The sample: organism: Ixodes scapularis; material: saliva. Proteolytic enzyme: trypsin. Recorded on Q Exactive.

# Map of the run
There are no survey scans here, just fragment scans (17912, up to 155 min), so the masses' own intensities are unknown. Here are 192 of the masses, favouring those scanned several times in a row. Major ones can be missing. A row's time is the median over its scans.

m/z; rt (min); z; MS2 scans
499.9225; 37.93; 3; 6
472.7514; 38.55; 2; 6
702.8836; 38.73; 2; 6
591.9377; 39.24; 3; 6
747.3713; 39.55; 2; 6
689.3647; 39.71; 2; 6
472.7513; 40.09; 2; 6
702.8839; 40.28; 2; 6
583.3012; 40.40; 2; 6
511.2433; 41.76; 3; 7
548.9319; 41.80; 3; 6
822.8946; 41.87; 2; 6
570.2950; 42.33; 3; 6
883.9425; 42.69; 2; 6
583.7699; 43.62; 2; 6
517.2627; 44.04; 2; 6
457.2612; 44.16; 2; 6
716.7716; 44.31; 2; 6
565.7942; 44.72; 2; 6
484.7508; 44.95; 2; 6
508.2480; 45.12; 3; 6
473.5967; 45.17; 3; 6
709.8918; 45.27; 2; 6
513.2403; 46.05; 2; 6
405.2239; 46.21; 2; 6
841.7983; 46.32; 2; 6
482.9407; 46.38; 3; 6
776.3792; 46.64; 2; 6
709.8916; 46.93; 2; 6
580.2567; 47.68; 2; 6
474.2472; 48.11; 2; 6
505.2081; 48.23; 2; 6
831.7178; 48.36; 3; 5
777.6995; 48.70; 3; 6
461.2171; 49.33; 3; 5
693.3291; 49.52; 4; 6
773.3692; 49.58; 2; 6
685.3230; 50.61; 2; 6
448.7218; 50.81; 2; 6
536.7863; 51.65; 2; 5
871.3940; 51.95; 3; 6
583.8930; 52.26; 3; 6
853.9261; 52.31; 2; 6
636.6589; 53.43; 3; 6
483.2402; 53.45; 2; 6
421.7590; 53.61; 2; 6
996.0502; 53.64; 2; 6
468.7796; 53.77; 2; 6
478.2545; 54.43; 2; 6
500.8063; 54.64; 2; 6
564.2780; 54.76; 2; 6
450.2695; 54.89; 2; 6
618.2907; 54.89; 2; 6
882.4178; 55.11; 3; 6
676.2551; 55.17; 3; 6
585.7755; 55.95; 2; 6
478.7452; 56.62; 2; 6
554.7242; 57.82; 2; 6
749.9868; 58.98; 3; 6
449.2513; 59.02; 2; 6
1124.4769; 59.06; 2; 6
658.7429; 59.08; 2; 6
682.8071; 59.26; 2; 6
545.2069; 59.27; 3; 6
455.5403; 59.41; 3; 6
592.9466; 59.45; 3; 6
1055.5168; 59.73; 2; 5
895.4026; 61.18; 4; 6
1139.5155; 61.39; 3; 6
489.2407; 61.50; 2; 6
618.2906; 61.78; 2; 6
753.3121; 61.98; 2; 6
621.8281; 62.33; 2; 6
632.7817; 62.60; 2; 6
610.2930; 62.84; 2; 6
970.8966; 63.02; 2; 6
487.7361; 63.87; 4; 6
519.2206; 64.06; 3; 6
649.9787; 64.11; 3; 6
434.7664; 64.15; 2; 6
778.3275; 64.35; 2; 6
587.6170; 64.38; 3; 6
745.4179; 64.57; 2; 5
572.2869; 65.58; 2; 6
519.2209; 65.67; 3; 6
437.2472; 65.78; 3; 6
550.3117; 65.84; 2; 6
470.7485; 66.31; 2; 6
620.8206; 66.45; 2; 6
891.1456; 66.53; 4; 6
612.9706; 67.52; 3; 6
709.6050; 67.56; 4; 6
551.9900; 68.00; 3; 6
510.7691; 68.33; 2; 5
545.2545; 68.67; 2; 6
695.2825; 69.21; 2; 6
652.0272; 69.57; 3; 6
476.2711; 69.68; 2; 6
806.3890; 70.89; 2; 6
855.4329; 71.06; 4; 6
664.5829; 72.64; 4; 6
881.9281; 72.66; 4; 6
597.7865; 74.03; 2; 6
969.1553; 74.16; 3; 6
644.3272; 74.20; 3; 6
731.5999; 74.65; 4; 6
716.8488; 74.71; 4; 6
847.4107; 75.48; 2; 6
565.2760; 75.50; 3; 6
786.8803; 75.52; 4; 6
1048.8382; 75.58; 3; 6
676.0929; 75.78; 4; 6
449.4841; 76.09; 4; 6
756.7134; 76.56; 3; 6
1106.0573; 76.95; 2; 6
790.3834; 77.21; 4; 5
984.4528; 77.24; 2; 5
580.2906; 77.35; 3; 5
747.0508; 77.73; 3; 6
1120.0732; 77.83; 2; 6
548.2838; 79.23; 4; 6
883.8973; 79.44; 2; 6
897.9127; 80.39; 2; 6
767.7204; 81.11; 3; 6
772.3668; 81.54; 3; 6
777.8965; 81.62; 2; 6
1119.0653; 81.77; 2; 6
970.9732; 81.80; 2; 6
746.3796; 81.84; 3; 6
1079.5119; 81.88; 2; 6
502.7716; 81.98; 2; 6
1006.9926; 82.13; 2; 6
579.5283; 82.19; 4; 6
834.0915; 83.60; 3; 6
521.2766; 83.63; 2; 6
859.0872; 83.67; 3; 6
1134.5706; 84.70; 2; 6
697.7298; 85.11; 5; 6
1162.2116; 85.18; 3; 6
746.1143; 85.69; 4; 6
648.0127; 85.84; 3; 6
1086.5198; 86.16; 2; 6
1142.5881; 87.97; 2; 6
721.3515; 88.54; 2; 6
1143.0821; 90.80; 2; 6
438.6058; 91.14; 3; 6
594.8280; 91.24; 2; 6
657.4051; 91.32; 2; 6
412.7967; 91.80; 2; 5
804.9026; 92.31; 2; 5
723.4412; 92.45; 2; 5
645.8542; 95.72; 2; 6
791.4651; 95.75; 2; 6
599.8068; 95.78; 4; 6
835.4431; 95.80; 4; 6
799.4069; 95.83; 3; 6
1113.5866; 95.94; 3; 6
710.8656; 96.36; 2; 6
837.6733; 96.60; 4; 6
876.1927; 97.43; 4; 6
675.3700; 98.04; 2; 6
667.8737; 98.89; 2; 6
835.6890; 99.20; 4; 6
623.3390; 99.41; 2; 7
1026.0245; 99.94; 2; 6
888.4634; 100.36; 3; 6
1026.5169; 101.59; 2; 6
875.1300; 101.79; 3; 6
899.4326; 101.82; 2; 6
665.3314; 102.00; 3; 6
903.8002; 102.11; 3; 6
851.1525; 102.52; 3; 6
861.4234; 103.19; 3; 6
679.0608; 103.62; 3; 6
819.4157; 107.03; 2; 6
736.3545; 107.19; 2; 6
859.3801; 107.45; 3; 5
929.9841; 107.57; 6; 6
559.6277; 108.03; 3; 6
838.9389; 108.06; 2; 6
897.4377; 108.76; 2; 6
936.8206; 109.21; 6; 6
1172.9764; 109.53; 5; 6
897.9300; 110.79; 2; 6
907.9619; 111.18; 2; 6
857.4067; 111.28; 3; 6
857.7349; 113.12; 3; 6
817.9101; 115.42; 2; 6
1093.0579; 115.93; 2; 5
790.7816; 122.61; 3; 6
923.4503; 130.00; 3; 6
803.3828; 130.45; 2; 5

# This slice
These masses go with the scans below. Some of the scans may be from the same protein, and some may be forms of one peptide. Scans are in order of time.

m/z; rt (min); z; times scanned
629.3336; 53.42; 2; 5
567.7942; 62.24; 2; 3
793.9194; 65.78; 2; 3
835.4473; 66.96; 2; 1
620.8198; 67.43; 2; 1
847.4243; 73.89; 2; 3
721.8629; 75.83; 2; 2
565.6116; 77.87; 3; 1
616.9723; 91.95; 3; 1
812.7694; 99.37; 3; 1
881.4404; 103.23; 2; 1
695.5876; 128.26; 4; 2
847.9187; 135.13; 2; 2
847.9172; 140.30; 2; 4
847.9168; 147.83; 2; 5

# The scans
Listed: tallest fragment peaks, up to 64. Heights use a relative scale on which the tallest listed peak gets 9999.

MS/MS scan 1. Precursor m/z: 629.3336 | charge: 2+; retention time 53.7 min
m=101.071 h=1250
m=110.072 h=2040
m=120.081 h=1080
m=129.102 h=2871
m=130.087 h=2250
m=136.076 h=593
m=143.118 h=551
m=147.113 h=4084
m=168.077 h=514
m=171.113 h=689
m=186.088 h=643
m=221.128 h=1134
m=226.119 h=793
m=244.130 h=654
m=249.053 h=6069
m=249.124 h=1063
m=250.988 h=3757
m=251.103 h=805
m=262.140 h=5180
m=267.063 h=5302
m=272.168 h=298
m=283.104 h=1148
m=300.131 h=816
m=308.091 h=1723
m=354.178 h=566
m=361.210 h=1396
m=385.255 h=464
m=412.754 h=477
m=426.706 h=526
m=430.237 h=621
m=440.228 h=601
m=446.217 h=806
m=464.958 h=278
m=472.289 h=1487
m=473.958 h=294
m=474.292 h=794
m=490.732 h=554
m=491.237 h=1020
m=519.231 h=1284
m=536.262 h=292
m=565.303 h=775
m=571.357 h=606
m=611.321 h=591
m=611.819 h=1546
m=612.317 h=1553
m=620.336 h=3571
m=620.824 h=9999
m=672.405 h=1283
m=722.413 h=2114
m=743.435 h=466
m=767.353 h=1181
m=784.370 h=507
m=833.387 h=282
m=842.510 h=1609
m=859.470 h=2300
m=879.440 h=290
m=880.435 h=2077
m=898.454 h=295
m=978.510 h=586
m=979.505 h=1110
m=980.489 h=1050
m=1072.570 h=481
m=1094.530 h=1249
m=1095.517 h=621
Fragment ions:
mz,ion
101.07,a1
110.07,immonium H
120.08,immonium F
129.10,y1-H2O
130.09,y1-NH3
147.11,y1
168.08,b2-H2O
186.09,b2
221.13,internal TF-CO
244.13,y2-H2O
249.12,internal TF
262.14,y2
283.10,b3-NH3
300.13,b3
361.21,y3
430.24,y7++
440.23,b8-H2O++
474.29,y4
519.23,b5-NH3
536.26,b5
565.30,y10++
620.34,prec-H2O++
620.82,prec-NH3++
722.41,y6
767.35,b7-NH3
784.37,b7
859.47,y7
879.44,b8-H2O
880.44,b8-NH3
978.51,b9-H2O
979.51,b9-NH3
1072.57,y9
1094.53,b10-NH3
Best hit: QGNVHTFLVDK
Reliability: very high, 99%
Lower-ranked matches: none close
Source protein: Salivary anticoagulant protein P23 (F6KSY2)

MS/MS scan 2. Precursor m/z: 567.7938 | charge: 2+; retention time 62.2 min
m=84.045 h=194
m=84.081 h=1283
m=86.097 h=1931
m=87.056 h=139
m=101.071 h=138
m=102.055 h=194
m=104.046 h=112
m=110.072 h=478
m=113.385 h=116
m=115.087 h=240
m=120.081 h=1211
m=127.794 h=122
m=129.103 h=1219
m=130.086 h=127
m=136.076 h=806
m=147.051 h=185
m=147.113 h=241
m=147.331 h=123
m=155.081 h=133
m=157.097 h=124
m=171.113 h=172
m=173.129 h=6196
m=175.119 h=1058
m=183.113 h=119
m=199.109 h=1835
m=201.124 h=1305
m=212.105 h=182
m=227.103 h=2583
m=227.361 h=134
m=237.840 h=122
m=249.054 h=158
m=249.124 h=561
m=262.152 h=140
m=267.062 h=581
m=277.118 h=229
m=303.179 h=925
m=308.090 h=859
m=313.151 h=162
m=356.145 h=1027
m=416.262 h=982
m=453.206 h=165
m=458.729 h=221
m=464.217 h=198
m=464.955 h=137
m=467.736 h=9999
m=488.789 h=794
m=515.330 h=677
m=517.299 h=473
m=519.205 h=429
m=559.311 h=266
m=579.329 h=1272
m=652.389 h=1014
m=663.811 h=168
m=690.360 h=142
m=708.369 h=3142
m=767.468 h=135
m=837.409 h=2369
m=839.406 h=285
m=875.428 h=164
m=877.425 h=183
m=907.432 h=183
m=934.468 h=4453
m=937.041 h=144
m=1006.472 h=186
Fragment ions: none
Best hit: unknown

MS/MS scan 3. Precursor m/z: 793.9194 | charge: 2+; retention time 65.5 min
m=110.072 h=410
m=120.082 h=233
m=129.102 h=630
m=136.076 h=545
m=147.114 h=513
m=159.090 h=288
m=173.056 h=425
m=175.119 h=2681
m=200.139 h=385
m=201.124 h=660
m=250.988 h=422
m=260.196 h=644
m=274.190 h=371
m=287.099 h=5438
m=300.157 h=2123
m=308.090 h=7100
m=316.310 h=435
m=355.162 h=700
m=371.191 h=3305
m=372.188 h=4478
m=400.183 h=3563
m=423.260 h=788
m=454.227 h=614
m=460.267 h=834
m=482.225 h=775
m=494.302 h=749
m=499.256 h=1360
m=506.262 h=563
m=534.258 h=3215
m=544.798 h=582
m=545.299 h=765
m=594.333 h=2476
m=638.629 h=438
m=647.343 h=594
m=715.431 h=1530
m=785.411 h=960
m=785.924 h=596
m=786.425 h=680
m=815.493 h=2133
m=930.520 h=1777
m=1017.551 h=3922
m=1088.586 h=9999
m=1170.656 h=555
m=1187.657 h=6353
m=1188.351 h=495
Fragment ions:
mz,ion
159.09,immonium W
173.06,b2
175.12,y1
274.19,y2
287.10,b3
372.19,a4
400.18,b4
460.27,y3
482.23,b5-NH3
499.26,b5
544.80,y9++
545.30,y9++ iso1
594.33,y10++
785.41,prec-NH3++
815.49,y6
930.52,y7
1017.55,y8
1088.59,y9
1187.66,y10
Best hit: GDNIVASDKNIWVR
Reliability: very high, 99%
Lower-ranked matches: none close
Source protein: Salivary anticoagulant protein P23 (F6KSY2)

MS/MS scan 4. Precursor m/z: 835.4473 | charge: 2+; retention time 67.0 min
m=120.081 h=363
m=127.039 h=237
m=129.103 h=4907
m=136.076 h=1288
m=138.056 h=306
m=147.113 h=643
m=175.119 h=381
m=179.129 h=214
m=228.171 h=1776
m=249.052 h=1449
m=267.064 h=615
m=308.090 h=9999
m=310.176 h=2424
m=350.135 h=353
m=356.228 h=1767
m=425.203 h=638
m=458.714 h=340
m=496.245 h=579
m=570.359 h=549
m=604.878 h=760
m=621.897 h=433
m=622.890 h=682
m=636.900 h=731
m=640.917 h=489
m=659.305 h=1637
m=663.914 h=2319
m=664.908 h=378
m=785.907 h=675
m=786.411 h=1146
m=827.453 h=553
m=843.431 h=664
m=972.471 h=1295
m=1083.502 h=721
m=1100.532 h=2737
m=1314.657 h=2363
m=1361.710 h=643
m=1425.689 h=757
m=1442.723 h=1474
Fragment ions:
mz,ion
129.10,y1-H2O
136.08,immonium Y
147.11,y1
228.17,b2
310.18,y2
350.14,internal YAD
356.23,b3
425.20,y3
496.25,y4
570.36,b5
659.31,y5
785.91,y13++
786.41,y13++ iso1
827.45,b7
843.43,y7
972.47,y8
1083.50,y9-NH3
1100.53,y9
1314.66,y11
1425.69,y12-NH3
1442.72,y12
Best hit: VKQTLQEALYADYK
Reliability: very high, 99%
Lower-ranked matches: none close
Source protein: Secreted salivary gland peptide, putative (IscW_ISCW015733, B7P446)

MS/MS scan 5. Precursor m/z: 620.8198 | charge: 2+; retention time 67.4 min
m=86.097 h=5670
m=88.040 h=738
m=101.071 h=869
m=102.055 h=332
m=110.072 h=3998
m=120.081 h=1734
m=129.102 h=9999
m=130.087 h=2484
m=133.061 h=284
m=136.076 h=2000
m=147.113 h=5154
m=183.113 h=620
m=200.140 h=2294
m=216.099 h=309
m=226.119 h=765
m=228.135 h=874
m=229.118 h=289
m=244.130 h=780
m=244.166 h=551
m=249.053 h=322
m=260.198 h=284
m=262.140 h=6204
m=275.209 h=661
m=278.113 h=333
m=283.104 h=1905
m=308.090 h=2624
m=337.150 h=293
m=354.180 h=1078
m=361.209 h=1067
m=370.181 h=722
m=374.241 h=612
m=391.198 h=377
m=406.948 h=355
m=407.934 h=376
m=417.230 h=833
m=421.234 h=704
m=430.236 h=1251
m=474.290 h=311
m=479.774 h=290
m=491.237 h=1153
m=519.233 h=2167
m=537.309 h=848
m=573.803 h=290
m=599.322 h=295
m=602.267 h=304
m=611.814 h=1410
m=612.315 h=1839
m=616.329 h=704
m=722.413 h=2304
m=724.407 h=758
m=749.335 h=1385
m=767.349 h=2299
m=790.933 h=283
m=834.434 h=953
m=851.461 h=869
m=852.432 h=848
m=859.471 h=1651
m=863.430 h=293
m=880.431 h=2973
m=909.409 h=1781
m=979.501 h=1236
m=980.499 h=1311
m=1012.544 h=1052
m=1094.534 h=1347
Against scan 1, the neutral mass is about 17.03 Da lighter. Recurring here: that scan's y1, y2, y3, y4, y6, y7 and y7++. Shifted by that mass: that scan's b3 to 283.10, b5 to 519.23, b7 to 767.35.
Fragment ions:
mz,ion
86.10,immonium L/I
88.04,immonium D
101.07,immonium Q
110.07,immonium H
120.08,immonium F
129.10,y1-H2O
130.09,y1-NH3
147.11,y1
244.13,y2-H2O
262.14,y2
283.10,b3
361.21,y3
421.23,y7-H2O++
430.24,y7++
474.29,y4
479.77,y8++
491.24,a5
519.23,b5
602.27,b6-H2O
611.81,prec-H2O++
612.32,prec-NH3++
722.41,y6
749.34,b7-H2O
767.35,b7
852.43,a8
859.47,y7
880.43,b8
979.50,b9
980.50,b9 iso1
1094.53,b10
Best hit: (pyro)-QGNVHTFLVDK
Reliability: very high, 99%
Lower-ranked matches: none close
Source protein: Salivary anticoagulant protein P23 (F6KSY2)

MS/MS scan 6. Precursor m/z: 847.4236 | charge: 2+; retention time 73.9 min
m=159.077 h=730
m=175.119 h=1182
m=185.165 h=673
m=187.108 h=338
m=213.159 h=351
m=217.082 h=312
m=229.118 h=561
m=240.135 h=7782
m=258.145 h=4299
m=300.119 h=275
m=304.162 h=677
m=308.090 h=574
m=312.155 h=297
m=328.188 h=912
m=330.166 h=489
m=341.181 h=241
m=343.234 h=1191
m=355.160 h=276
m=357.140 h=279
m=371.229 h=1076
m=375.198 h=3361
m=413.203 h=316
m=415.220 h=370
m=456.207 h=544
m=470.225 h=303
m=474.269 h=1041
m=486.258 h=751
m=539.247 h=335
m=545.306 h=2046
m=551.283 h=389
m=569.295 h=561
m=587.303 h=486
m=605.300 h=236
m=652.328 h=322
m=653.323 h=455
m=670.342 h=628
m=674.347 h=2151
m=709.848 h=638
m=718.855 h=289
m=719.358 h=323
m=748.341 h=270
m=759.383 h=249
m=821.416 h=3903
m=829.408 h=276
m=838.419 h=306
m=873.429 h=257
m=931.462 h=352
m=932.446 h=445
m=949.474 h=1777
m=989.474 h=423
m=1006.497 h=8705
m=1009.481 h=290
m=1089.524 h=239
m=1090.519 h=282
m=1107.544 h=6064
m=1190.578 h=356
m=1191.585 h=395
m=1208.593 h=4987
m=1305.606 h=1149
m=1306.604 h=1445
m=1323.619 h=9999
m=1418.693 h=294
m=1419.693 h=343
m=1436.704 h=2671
Fragment ions:
mz,ion
159.08,b2
175.12,y1
185.17,internal VI-CO
187.11,internal SV
213.16,internal VI
217.08,internal DT
229.12,internal ID
240.14,b3-H2O
258.15,b3
304.16,y2
312.16,internal IDT-H2O
328.19,internal VID
330.17,internal IDT
343.23,a4
371.23,b4
375.20,y3
415.22,internal SVID
474.27,y4
486.26,b5
545.31,y5
569.30,b6-H2O
587.30,b6
670.34,b7-H2O
674.35,y6
709.85,y13-H2O++
718.86,y13++
719.36,y13++ iso1
759.38,y14-H2O++
821.42,y7
838.42,prec-H2O++
873.43,b9
931.46,y8-H2O
932.45,y8-NH3
949.47,y8
989.47,y9-NH3
1006.50,y9
1089.52,y10-H2O
1090.52,y10-NH3
1107.54,y10
1190.58,y11-H2O
1191.59,y11-H2O iso1
1208.59,y11
1305.61,y12-H2O
1306.60,y12-H2O iso1
1323.62,y12
1418.69,y13-H2O
1419.69,y13-H2O iso1
1436.70,y13
Best hit: ASVIDTTGQFEAVAER
Reliability: very high, 99%
Lower-ranked matches: none close
Source protein: Salivary anticoagulant protein P23 (F6KSY2)

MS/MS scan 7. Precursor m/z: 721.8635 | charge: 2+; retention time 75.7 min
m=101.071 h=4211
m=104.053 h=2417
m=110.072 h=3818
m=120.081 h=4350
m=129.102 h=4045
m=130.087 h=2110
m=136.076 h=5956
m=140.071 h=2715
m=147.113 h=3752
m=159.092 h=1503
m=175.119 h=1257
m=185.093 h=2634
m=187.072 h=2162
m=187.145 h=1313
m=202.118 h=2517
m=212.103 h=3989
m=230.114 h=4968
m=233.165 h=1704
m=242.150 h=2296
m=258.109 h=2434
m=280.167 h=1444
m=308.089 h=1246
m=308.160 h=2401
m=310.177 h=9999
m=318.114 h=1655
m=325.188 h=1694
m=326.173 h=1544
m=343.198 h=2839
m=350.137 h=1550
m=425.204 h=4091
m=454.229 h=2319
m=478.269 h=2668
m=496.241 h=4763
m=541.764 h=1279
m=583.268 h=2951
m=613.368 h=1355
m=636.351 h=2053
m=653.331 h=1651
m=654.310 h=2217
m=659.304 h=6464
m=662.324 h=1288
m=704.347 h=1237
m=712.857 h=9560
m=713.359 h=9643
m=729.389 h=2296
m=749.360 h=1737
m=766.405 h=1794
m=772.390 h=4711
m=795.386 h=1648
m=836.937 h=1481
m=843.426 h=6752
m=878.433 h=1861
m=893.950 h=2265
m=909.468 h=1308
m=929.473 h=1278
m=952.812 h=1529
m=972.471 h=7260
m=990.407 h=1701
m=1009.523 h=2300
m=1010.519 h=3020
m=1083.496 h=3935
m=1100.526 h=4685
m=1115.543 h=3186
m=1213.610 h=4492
Compared with scan 4, the neutral mass is about 227.17 Da lighter. Shared peaks include that scan's y1, y2, y3, y4, y5, y7, y8 and y9. Shifted by that mass: that scan's b5 to 343.20 (b3 here).
Fragment ions:
mz,ion
101.07,a1
129.10,y1-H2O
130.09,y1-NH3
136.08,immonium Y
147.11,y1
187.07,internal AD
202.12,a2
212.10,b2-H2O
230.11,b2
242.15,internal LQ
258.11,internal QE
310.18,y2
325.19,b3-H2O
326.17,b3-NH3
343.20,b3
350.14,internal YAD
425.20,y3
454.23,b4-NH3
496.24,y4
541.76,y9-H2O++
583.27,b5-NH3
653.33,b6-H2O
654.31,b6-NH3
659.30,y5
712.86,prec-H2O++
713.36,prec-H2O++ iso1
766.41,b7-H2O
772.39,y6
843.43,y7
929.47,b8-H2O
972.47,y8
1083.50,y9-NH3
1100.53,y9
1115.54,b10-H2O
1213.61,y10
Best hit: QTLQEALYADYK
Reliability: very high, 99%
Lower-ranked matches: none close
Source protein: Secreted salivary gland peptide, putative (IscW_ISCW015733, B7P446)

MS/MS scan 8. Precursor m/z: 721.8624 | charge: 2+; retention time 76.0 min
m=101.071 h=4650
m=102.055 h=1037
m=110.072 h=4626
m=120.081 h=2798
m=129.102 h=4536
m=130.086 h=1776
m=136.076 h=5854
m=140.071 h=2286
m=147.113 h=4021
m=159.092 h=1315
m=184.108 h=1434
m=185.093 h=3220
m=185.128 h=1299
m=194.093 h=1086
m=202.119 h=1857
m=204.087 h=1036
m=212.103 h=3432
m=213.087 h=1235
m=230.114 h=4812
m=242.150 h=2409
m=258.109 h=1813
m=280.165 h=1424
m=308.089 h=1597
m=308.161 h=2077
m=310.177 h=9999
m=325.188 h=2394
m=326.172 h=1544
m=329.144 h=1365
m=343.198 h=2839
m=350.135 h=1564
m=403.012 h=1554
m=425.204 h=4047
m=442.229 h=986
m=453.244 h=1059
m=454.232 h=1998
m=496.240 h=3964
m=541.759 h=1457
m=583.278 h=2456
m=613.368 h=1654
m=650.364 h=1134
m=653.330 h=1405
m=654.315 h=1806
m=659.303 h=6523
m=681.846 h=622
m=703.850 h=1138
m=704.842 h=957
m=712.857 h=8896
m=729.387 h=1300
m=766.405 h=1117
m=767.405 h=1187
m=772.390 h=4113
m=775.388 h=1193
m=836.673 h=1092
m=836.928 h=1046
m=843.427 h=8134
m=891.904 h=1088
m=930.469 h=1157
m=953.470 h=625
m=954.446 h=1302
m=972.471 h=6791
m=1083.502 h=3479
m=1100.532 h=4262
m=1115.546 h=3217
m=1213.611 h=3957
The same precursor as scan 7 and at about the same time. The peaks in common include scan 7's y3, y4, y5, y6, y7, y8, y9 and y10.
Fragment ions:
mz,ion
101.07,a1
102.06,immonium E
129.10,y1-H2O
130.09,y1-NH3
136.08,immonium Y
147.11,y1
185.13,internal AL
202.12,a2
212.10,b2-H2O
213.09,b2-NH3
230.11,b2
242.15,internal LQ
258.11,internal QE
310.18,y2
325.19,b3-H2O
326.17,b3-NH3
329.14,internal QEA
343.20,b3
350.14,internal YAD
425.20,y3
442.23,internal LQEA
453.24,b4-H2O
454.23,b4-NH3
496.24,y4
541.76,y9-H2O++
583.28,b5-NH3
653.33,b6-H2O
654.32,b6-NH3
659.30,y5
712.86,prec-H2O++
766.41,b7-H2O
772.39,y6
843.43,y7
972.47,y8
1083.50,y9-NH3
1100.53,y9
1115.55,b10-H2O
1213.61,y10
Best hit: QTLQEALYADYK
Reliability: very high, 99%
Lower-ranked matches: none close
Source protein: Secreted salivary gland peptide, putative (IscW_ISCW015733, B7P446)

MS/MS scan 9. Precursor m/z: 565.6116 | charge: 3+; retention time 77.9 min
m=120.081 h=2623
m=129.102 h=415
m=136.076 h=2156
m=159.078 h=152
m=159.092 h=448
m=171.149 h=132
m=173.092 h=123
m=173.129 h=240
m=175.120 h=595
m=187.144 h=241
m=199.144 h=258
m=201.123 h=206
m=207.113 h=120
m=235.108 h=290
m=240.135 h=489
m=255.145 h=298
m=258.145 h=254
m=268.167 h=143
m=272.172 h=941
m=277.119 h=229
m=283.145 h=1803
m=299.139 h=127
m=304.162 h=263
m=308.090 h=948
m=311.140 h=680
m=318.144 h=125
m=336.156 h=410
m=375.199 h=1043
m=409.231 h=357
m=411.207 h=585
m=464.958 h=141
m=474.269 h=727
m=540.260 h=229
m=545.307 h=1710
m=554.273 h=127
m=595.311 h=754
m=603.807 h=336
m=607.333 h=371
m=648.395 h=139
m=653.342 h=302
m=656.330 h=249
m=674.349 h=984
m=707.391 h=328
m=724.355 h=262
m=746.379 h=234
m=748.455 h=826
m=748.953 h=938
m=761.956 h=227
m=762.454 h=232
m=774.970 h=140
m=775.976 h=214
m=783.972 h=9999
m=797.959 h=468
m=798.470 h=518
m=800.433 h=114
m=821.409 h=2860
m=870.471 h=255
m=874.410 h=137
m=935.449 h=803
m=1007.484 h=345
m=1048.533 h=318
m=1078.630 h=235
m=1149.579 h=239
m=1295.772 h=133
Fragment ions:
mz,ion
120.08,immonium F
159.08,b2
175.12,y1
240.14,b3-H2O
258.15,b3
304.16,y2
375.20,y3
411.21,y7++
474.27,y4
545.31,y5
656.33,y6-H2O
674.35,y6
821.41,y7
874.41,b9
1007.48,y9
Best hit: ASVIDTTGEFEAVAER
Reliability: very high, 99%
Lower-ranked matches: none close
Source protein: Salivary anticoagulant protein P23 (F6KSY2) (or a close relative)

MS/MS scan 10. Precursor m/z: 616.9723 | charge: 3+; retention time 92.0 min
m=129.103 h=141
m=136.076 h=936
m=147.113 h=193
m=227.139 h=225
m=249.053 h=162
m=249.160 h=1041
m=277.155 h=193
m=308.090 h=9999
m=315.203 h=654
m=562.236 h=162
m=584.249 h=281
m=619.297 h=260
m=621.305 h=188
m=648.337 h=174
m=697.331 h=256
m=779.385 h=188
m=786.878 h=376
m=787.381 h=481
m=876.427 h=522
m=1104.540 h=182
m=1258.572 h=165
Fragment ions:
mz,ion
129.10,y1-H2O
136.08,immonium Y
147.11,y1
249.16,a2
277.16,b2
315.20,y3
562.24,internal PMFAD
621.31,y11++
648.34,y6
779.39,y7
786.88,y14++
787.38,y14++ iso1
876.43,y8
1104.54,y10
Best hit: YISPFHDIPMFADPAK
Reliability: very high, 99%
Lower-ranked matches: none close
Source protein: Inorganic pyrophosphatase (A0A4D5RRS7)

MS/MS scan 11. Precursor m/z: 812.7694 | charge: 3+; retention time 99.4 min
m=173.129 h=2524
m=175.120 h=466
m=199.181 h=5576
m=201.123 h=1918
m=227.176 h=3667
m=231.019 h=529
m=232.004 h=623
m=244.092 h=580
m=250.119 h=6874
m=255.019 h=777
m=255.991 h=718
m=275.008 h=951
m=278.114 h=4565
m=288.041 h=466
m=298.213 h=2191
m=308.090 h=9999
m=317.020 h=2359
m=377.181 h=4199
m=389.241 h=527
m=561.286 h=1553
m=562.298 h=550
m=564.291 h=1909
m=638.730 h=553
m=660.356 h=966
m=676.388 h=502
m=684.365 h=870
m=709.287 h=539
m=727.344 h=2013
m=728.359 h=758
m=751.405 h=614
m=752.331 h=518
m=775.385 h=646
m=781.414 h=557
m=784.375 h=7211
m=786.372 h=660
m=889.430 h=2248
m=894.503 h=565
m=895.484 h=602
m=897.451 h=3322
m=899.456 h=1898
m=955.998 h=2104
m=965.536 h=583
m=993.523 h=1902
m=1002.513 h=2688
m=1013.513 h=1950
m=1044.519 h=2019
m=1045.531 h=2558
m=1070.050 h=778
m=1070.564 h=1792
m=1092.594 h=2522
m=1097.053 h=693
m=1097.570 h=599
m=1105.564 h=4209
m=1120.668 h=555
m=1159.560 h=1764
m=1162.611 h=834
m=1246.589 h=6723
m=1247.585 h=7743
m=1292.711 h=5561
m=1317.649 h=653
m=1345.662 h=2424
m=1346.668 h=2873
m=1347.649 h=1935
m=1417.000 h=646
Fragment ions:
mz,ion
199.18,a2
227.18,b2
298.21,b3
389.24,y3
561.29,y5
660.36,y6
775.39,y7
889.43,y8
899.46,y16++
956.00,y17++
1002.51,y9
1013.51,y18++
1070.05,y19++
1097.05,y20-NH3++
1105.56,y20++
1120.67,b10
Best hit: LLAIDIRDPLANELNDVGDIEK
Reliability: very high, 99%
Lower-ranked matches: none close
Source protein: Inorganic pyrophosphatase (A0A4D5RRS7)
Likely also present: NYVSDFLGYGFNAR/2 at m/z 811.88, with y1 175.12, b2 278.11, b3 377.18, y5 564.29, y7 784.38, y10 1159.56, y11 1246.59, y12 1345.66

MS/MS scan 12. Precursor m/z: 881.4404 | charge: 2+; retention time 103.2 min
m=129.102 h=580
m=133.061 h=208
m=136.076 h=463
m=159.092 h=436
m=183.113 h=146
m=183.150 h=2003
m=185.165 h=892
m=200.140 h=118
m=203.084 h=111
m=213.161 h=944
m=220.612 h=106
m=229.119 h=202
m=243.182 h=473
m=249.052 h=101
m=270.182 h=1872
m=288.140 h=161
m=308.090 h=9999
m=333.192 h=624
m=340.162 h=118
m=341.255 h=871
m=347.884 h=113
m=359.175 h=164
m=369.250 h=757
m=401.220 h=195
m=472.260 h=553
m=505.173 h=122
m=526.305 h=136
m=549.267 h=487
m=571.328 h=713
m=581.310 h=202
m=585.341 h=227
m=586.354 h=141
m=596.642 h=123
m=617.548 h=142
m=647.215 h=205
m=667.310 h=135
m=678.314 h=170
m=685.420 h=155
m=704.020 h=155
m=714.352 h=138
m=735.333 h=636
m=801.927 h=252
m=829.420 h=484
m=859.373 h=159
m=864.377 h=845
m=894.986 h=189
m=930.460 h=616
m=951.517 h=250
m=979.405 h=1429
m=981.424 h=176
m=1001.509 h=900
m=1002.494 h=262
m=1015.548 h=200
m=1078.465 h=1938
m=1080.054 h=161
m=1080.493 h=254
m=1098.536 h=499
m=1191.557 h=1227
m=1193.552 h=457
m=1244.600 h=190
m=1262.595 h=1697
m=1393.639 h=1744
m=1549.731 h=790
Fragment ions:
mz,ion
129.10,y1-H2O
159.09,immonium W
185.17,a2
203.08,internal MA
213.16,b2
270.18,b3
288.14,internal GVM
333.19,y2
341.26,a4
359.18,internal GVMA
369.25,b4
401.22,internal LGVM
549.27,y4
571.33,b6
678.31,y5
735.33,y6
864.38,y7
979.41,y8
1078.47,y9
1191.56,y10
1244.60,y11-H2O
1262.60,y11
1393.64,y12
1549.73,y14
Best hit: VLGVMALVDEGETDWK
Reliability: very high, 99%
Lower-ranked matches: none close
Source protein: Inorganic pyrophosphatase (A0A4D5RRS7)

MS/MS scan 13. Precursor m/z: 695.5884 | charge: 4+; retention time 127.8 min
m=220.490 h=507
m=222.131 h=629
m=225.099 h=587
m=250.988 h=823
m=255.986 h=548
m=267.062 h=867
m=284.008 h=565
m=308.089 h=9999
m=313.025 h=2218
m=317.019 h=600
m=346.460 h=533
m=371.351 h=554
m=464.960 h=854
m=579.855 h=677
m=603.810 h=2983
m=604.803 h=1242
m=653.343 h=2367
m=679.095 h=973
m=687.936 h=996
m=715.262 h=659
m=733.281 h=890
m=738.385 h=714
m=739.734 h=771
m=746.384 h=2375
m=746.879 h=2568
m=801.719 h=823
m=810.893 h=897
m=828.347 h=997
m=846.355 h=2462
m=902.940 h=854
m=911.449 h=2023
Fragment ions: none
Best hit: unidentified

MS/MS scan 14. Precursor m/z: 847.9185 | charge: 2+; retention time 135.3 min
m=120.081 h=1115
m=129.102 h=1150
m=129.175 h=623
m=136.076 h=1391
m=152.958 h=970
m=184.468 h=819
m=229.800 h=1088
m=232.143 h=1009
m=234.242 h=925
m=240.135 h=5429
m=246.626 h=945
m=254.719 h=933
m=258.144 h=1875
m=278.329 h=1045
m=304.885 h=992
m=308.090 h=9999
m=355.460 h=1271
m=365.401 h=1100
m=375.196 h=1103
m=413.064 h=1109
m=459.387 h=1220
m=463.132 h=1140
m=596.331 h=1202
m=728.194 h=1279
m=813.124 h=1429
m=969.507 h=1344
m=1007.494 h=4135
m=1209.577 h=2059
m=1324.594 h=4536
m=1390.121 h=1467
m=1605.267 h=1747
Same neutral mass as scan 9, at another charge, but 57 min later. Recurring here: that scan's b3, y3 and y9.
Fragment ions:
mz,ion
120.08,immonium F
240.14,b3-H2O
258.14,b3
375.20,y3
1007.49,y9
1209.58,y11
1324.59,y12
Best hit: ASVIDTTGEFEAVAER
Reliability: high, 85%
Lower-ranked matches: none close
Source protein: Salivary anticoagulant protein P23 (F6KSY2) (or a close relative)

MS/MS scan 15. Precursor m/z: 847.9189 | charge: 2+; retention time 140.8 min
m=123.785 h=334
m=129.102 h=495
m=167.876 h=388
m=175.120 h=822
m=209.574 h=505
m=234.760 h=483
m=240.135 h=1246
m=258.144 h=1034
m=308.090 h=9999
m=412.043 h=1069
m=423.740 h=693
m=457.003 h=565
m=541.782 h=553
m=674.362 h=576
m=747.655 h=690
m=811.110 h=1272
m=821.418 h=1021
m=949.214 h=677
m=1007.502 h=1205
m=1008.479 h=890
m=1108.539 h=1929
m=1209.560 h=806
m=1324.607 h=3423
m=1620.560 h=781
Same precursor as scan 14, but 6 min later. Shared peaks include that scan's b3, y11 and y12.
Fragment ions:
mz,ion
175.12,y1
240.14,b3-H2O
258.14,b3
821.42,y7
1108.54,y10
1209.56,y11
1324.61,y12
Best hit: ASVIDTTGEFEAVAER
Reliability: high, 85%
Lower-ranked matches: none close
Source protein: Salivary anticoagulant protein P23 (F6KSY2) (or a close relative)

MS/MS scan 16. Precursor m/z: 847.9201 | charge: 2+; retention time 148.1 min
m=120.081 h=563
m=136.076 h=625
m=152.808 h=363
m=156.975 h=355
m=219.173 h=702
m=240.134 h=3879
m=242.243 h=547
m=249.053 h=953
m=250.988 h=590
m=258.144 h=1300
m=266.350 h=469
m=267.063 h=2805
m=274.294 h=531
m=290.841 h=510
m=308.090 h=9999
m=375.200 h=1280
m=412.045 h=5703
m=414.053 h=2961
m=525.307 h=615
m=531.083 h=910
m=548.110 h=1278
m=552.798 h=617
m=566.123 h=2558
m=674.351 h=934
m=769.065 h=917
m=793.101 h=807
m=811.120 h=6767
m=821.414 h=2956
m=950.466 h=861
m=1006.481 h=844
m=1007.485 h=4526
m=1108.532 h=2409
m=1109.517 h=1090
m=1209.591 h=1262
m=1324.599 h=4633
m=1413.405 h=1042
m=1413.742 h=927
The same precursor as scan 15, but 7 min later. The peaks in common include that scan's b3, y7, y10 and y12.
Fragment ions:
mz,ion
120.08,immonium F
240.13,b3-H2O
258.14,b3
375.20,y3
674.35,y6
821.41,y7
950.47,y8
1007.49,y9
1108.53,y10
1209.59,y11
1324.60,y12
Best hit: ASVIDTTGEFEAVAER
Reliability: very high, 99%
Lower-ranked matches: none close
Source protein: Salivary anticoagulant protein P23 (F6KSY2) (or a close relative)

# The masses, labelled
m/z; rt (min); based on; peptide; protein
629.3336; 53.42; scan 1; QGNVHTFLVDK; Salivary anticoagulant protein P23 (F6KSY2)
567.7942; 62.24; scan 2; unassigned; -
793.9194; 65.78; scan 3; GDNIVASDKNIWVR; Salivary anticoagulant protein P23 (F6KSY2)
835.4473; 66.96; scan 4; VKQTLQEALYADYK; Secreted salivary gland peptide, putative (B7P446)
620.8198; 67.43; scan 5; (pyro)-QGNVHTFLVDK; Salivary anticoagulant protein P23 (F6KSY2)
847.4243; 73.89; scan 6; ASVIDTTGQFEAVAER; Salivary anticoagulant protein P23 (F6KSY2)
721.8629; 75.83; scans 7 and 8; QTLQEALYADYK; Secreted salivary gland peptide, putative (B7P446)
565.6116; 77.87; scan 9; ASVIDTTGEFEAVAER; Salivary anticoagulant protein P23 (F6KSY2) (or a close relative)
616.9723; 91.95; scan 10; YISPFHDIPMFADPAK; Inorganic pyrophosphatase (A0A4D5RRS7)
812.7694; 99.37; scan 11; LLAIDIRDPLANELNDVGDIEK; Inorganic pyrophosphatase (A0A4D5RRS7)
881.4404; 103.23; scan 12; VLGVMALVDEGETDWK; Inorganic pyrophosphatase (A0A4D5RRS7)
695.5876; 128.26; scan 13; unassigned; -
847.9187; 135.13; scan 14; ASVIDTTGEFEAVAER; Salivary anticoagulant protein P23 (F6KSY2) (or a close relative)
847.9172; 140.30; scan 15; ASVIDTTGEFEAVAER; Salivary anticoagulant protein P23 (F6KSY2) (or a close relative)
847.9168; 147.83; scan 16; ASVIDTTGEFEAVAER; Salivary anticoagulant protein P23 (F6KSY2) (or a close relative)

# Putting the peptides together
- Scans 1, 3, 5, 6, 9, 14, 15 and 16: 4 peptides of Salivary anticoagulant protein P23 (F6KSY2). These scans cover residues 123-152 and 155-165 of its 222 residues. 1 of the peptides could also come from a close relative.
- Scans 4, 7 and 8: 2 peptides of Secreted salivary gland peptide, putative (IscW_ISCW015733, B7P446). These scans cover residues 181-194 of its 209 residues.
- Scans 10, 11 and 12: 3 peptides of Inorganic pyrophosphatase (A0A4D5RRS7). These scans cover residues 85-100 and 199-236 of its 405 residues.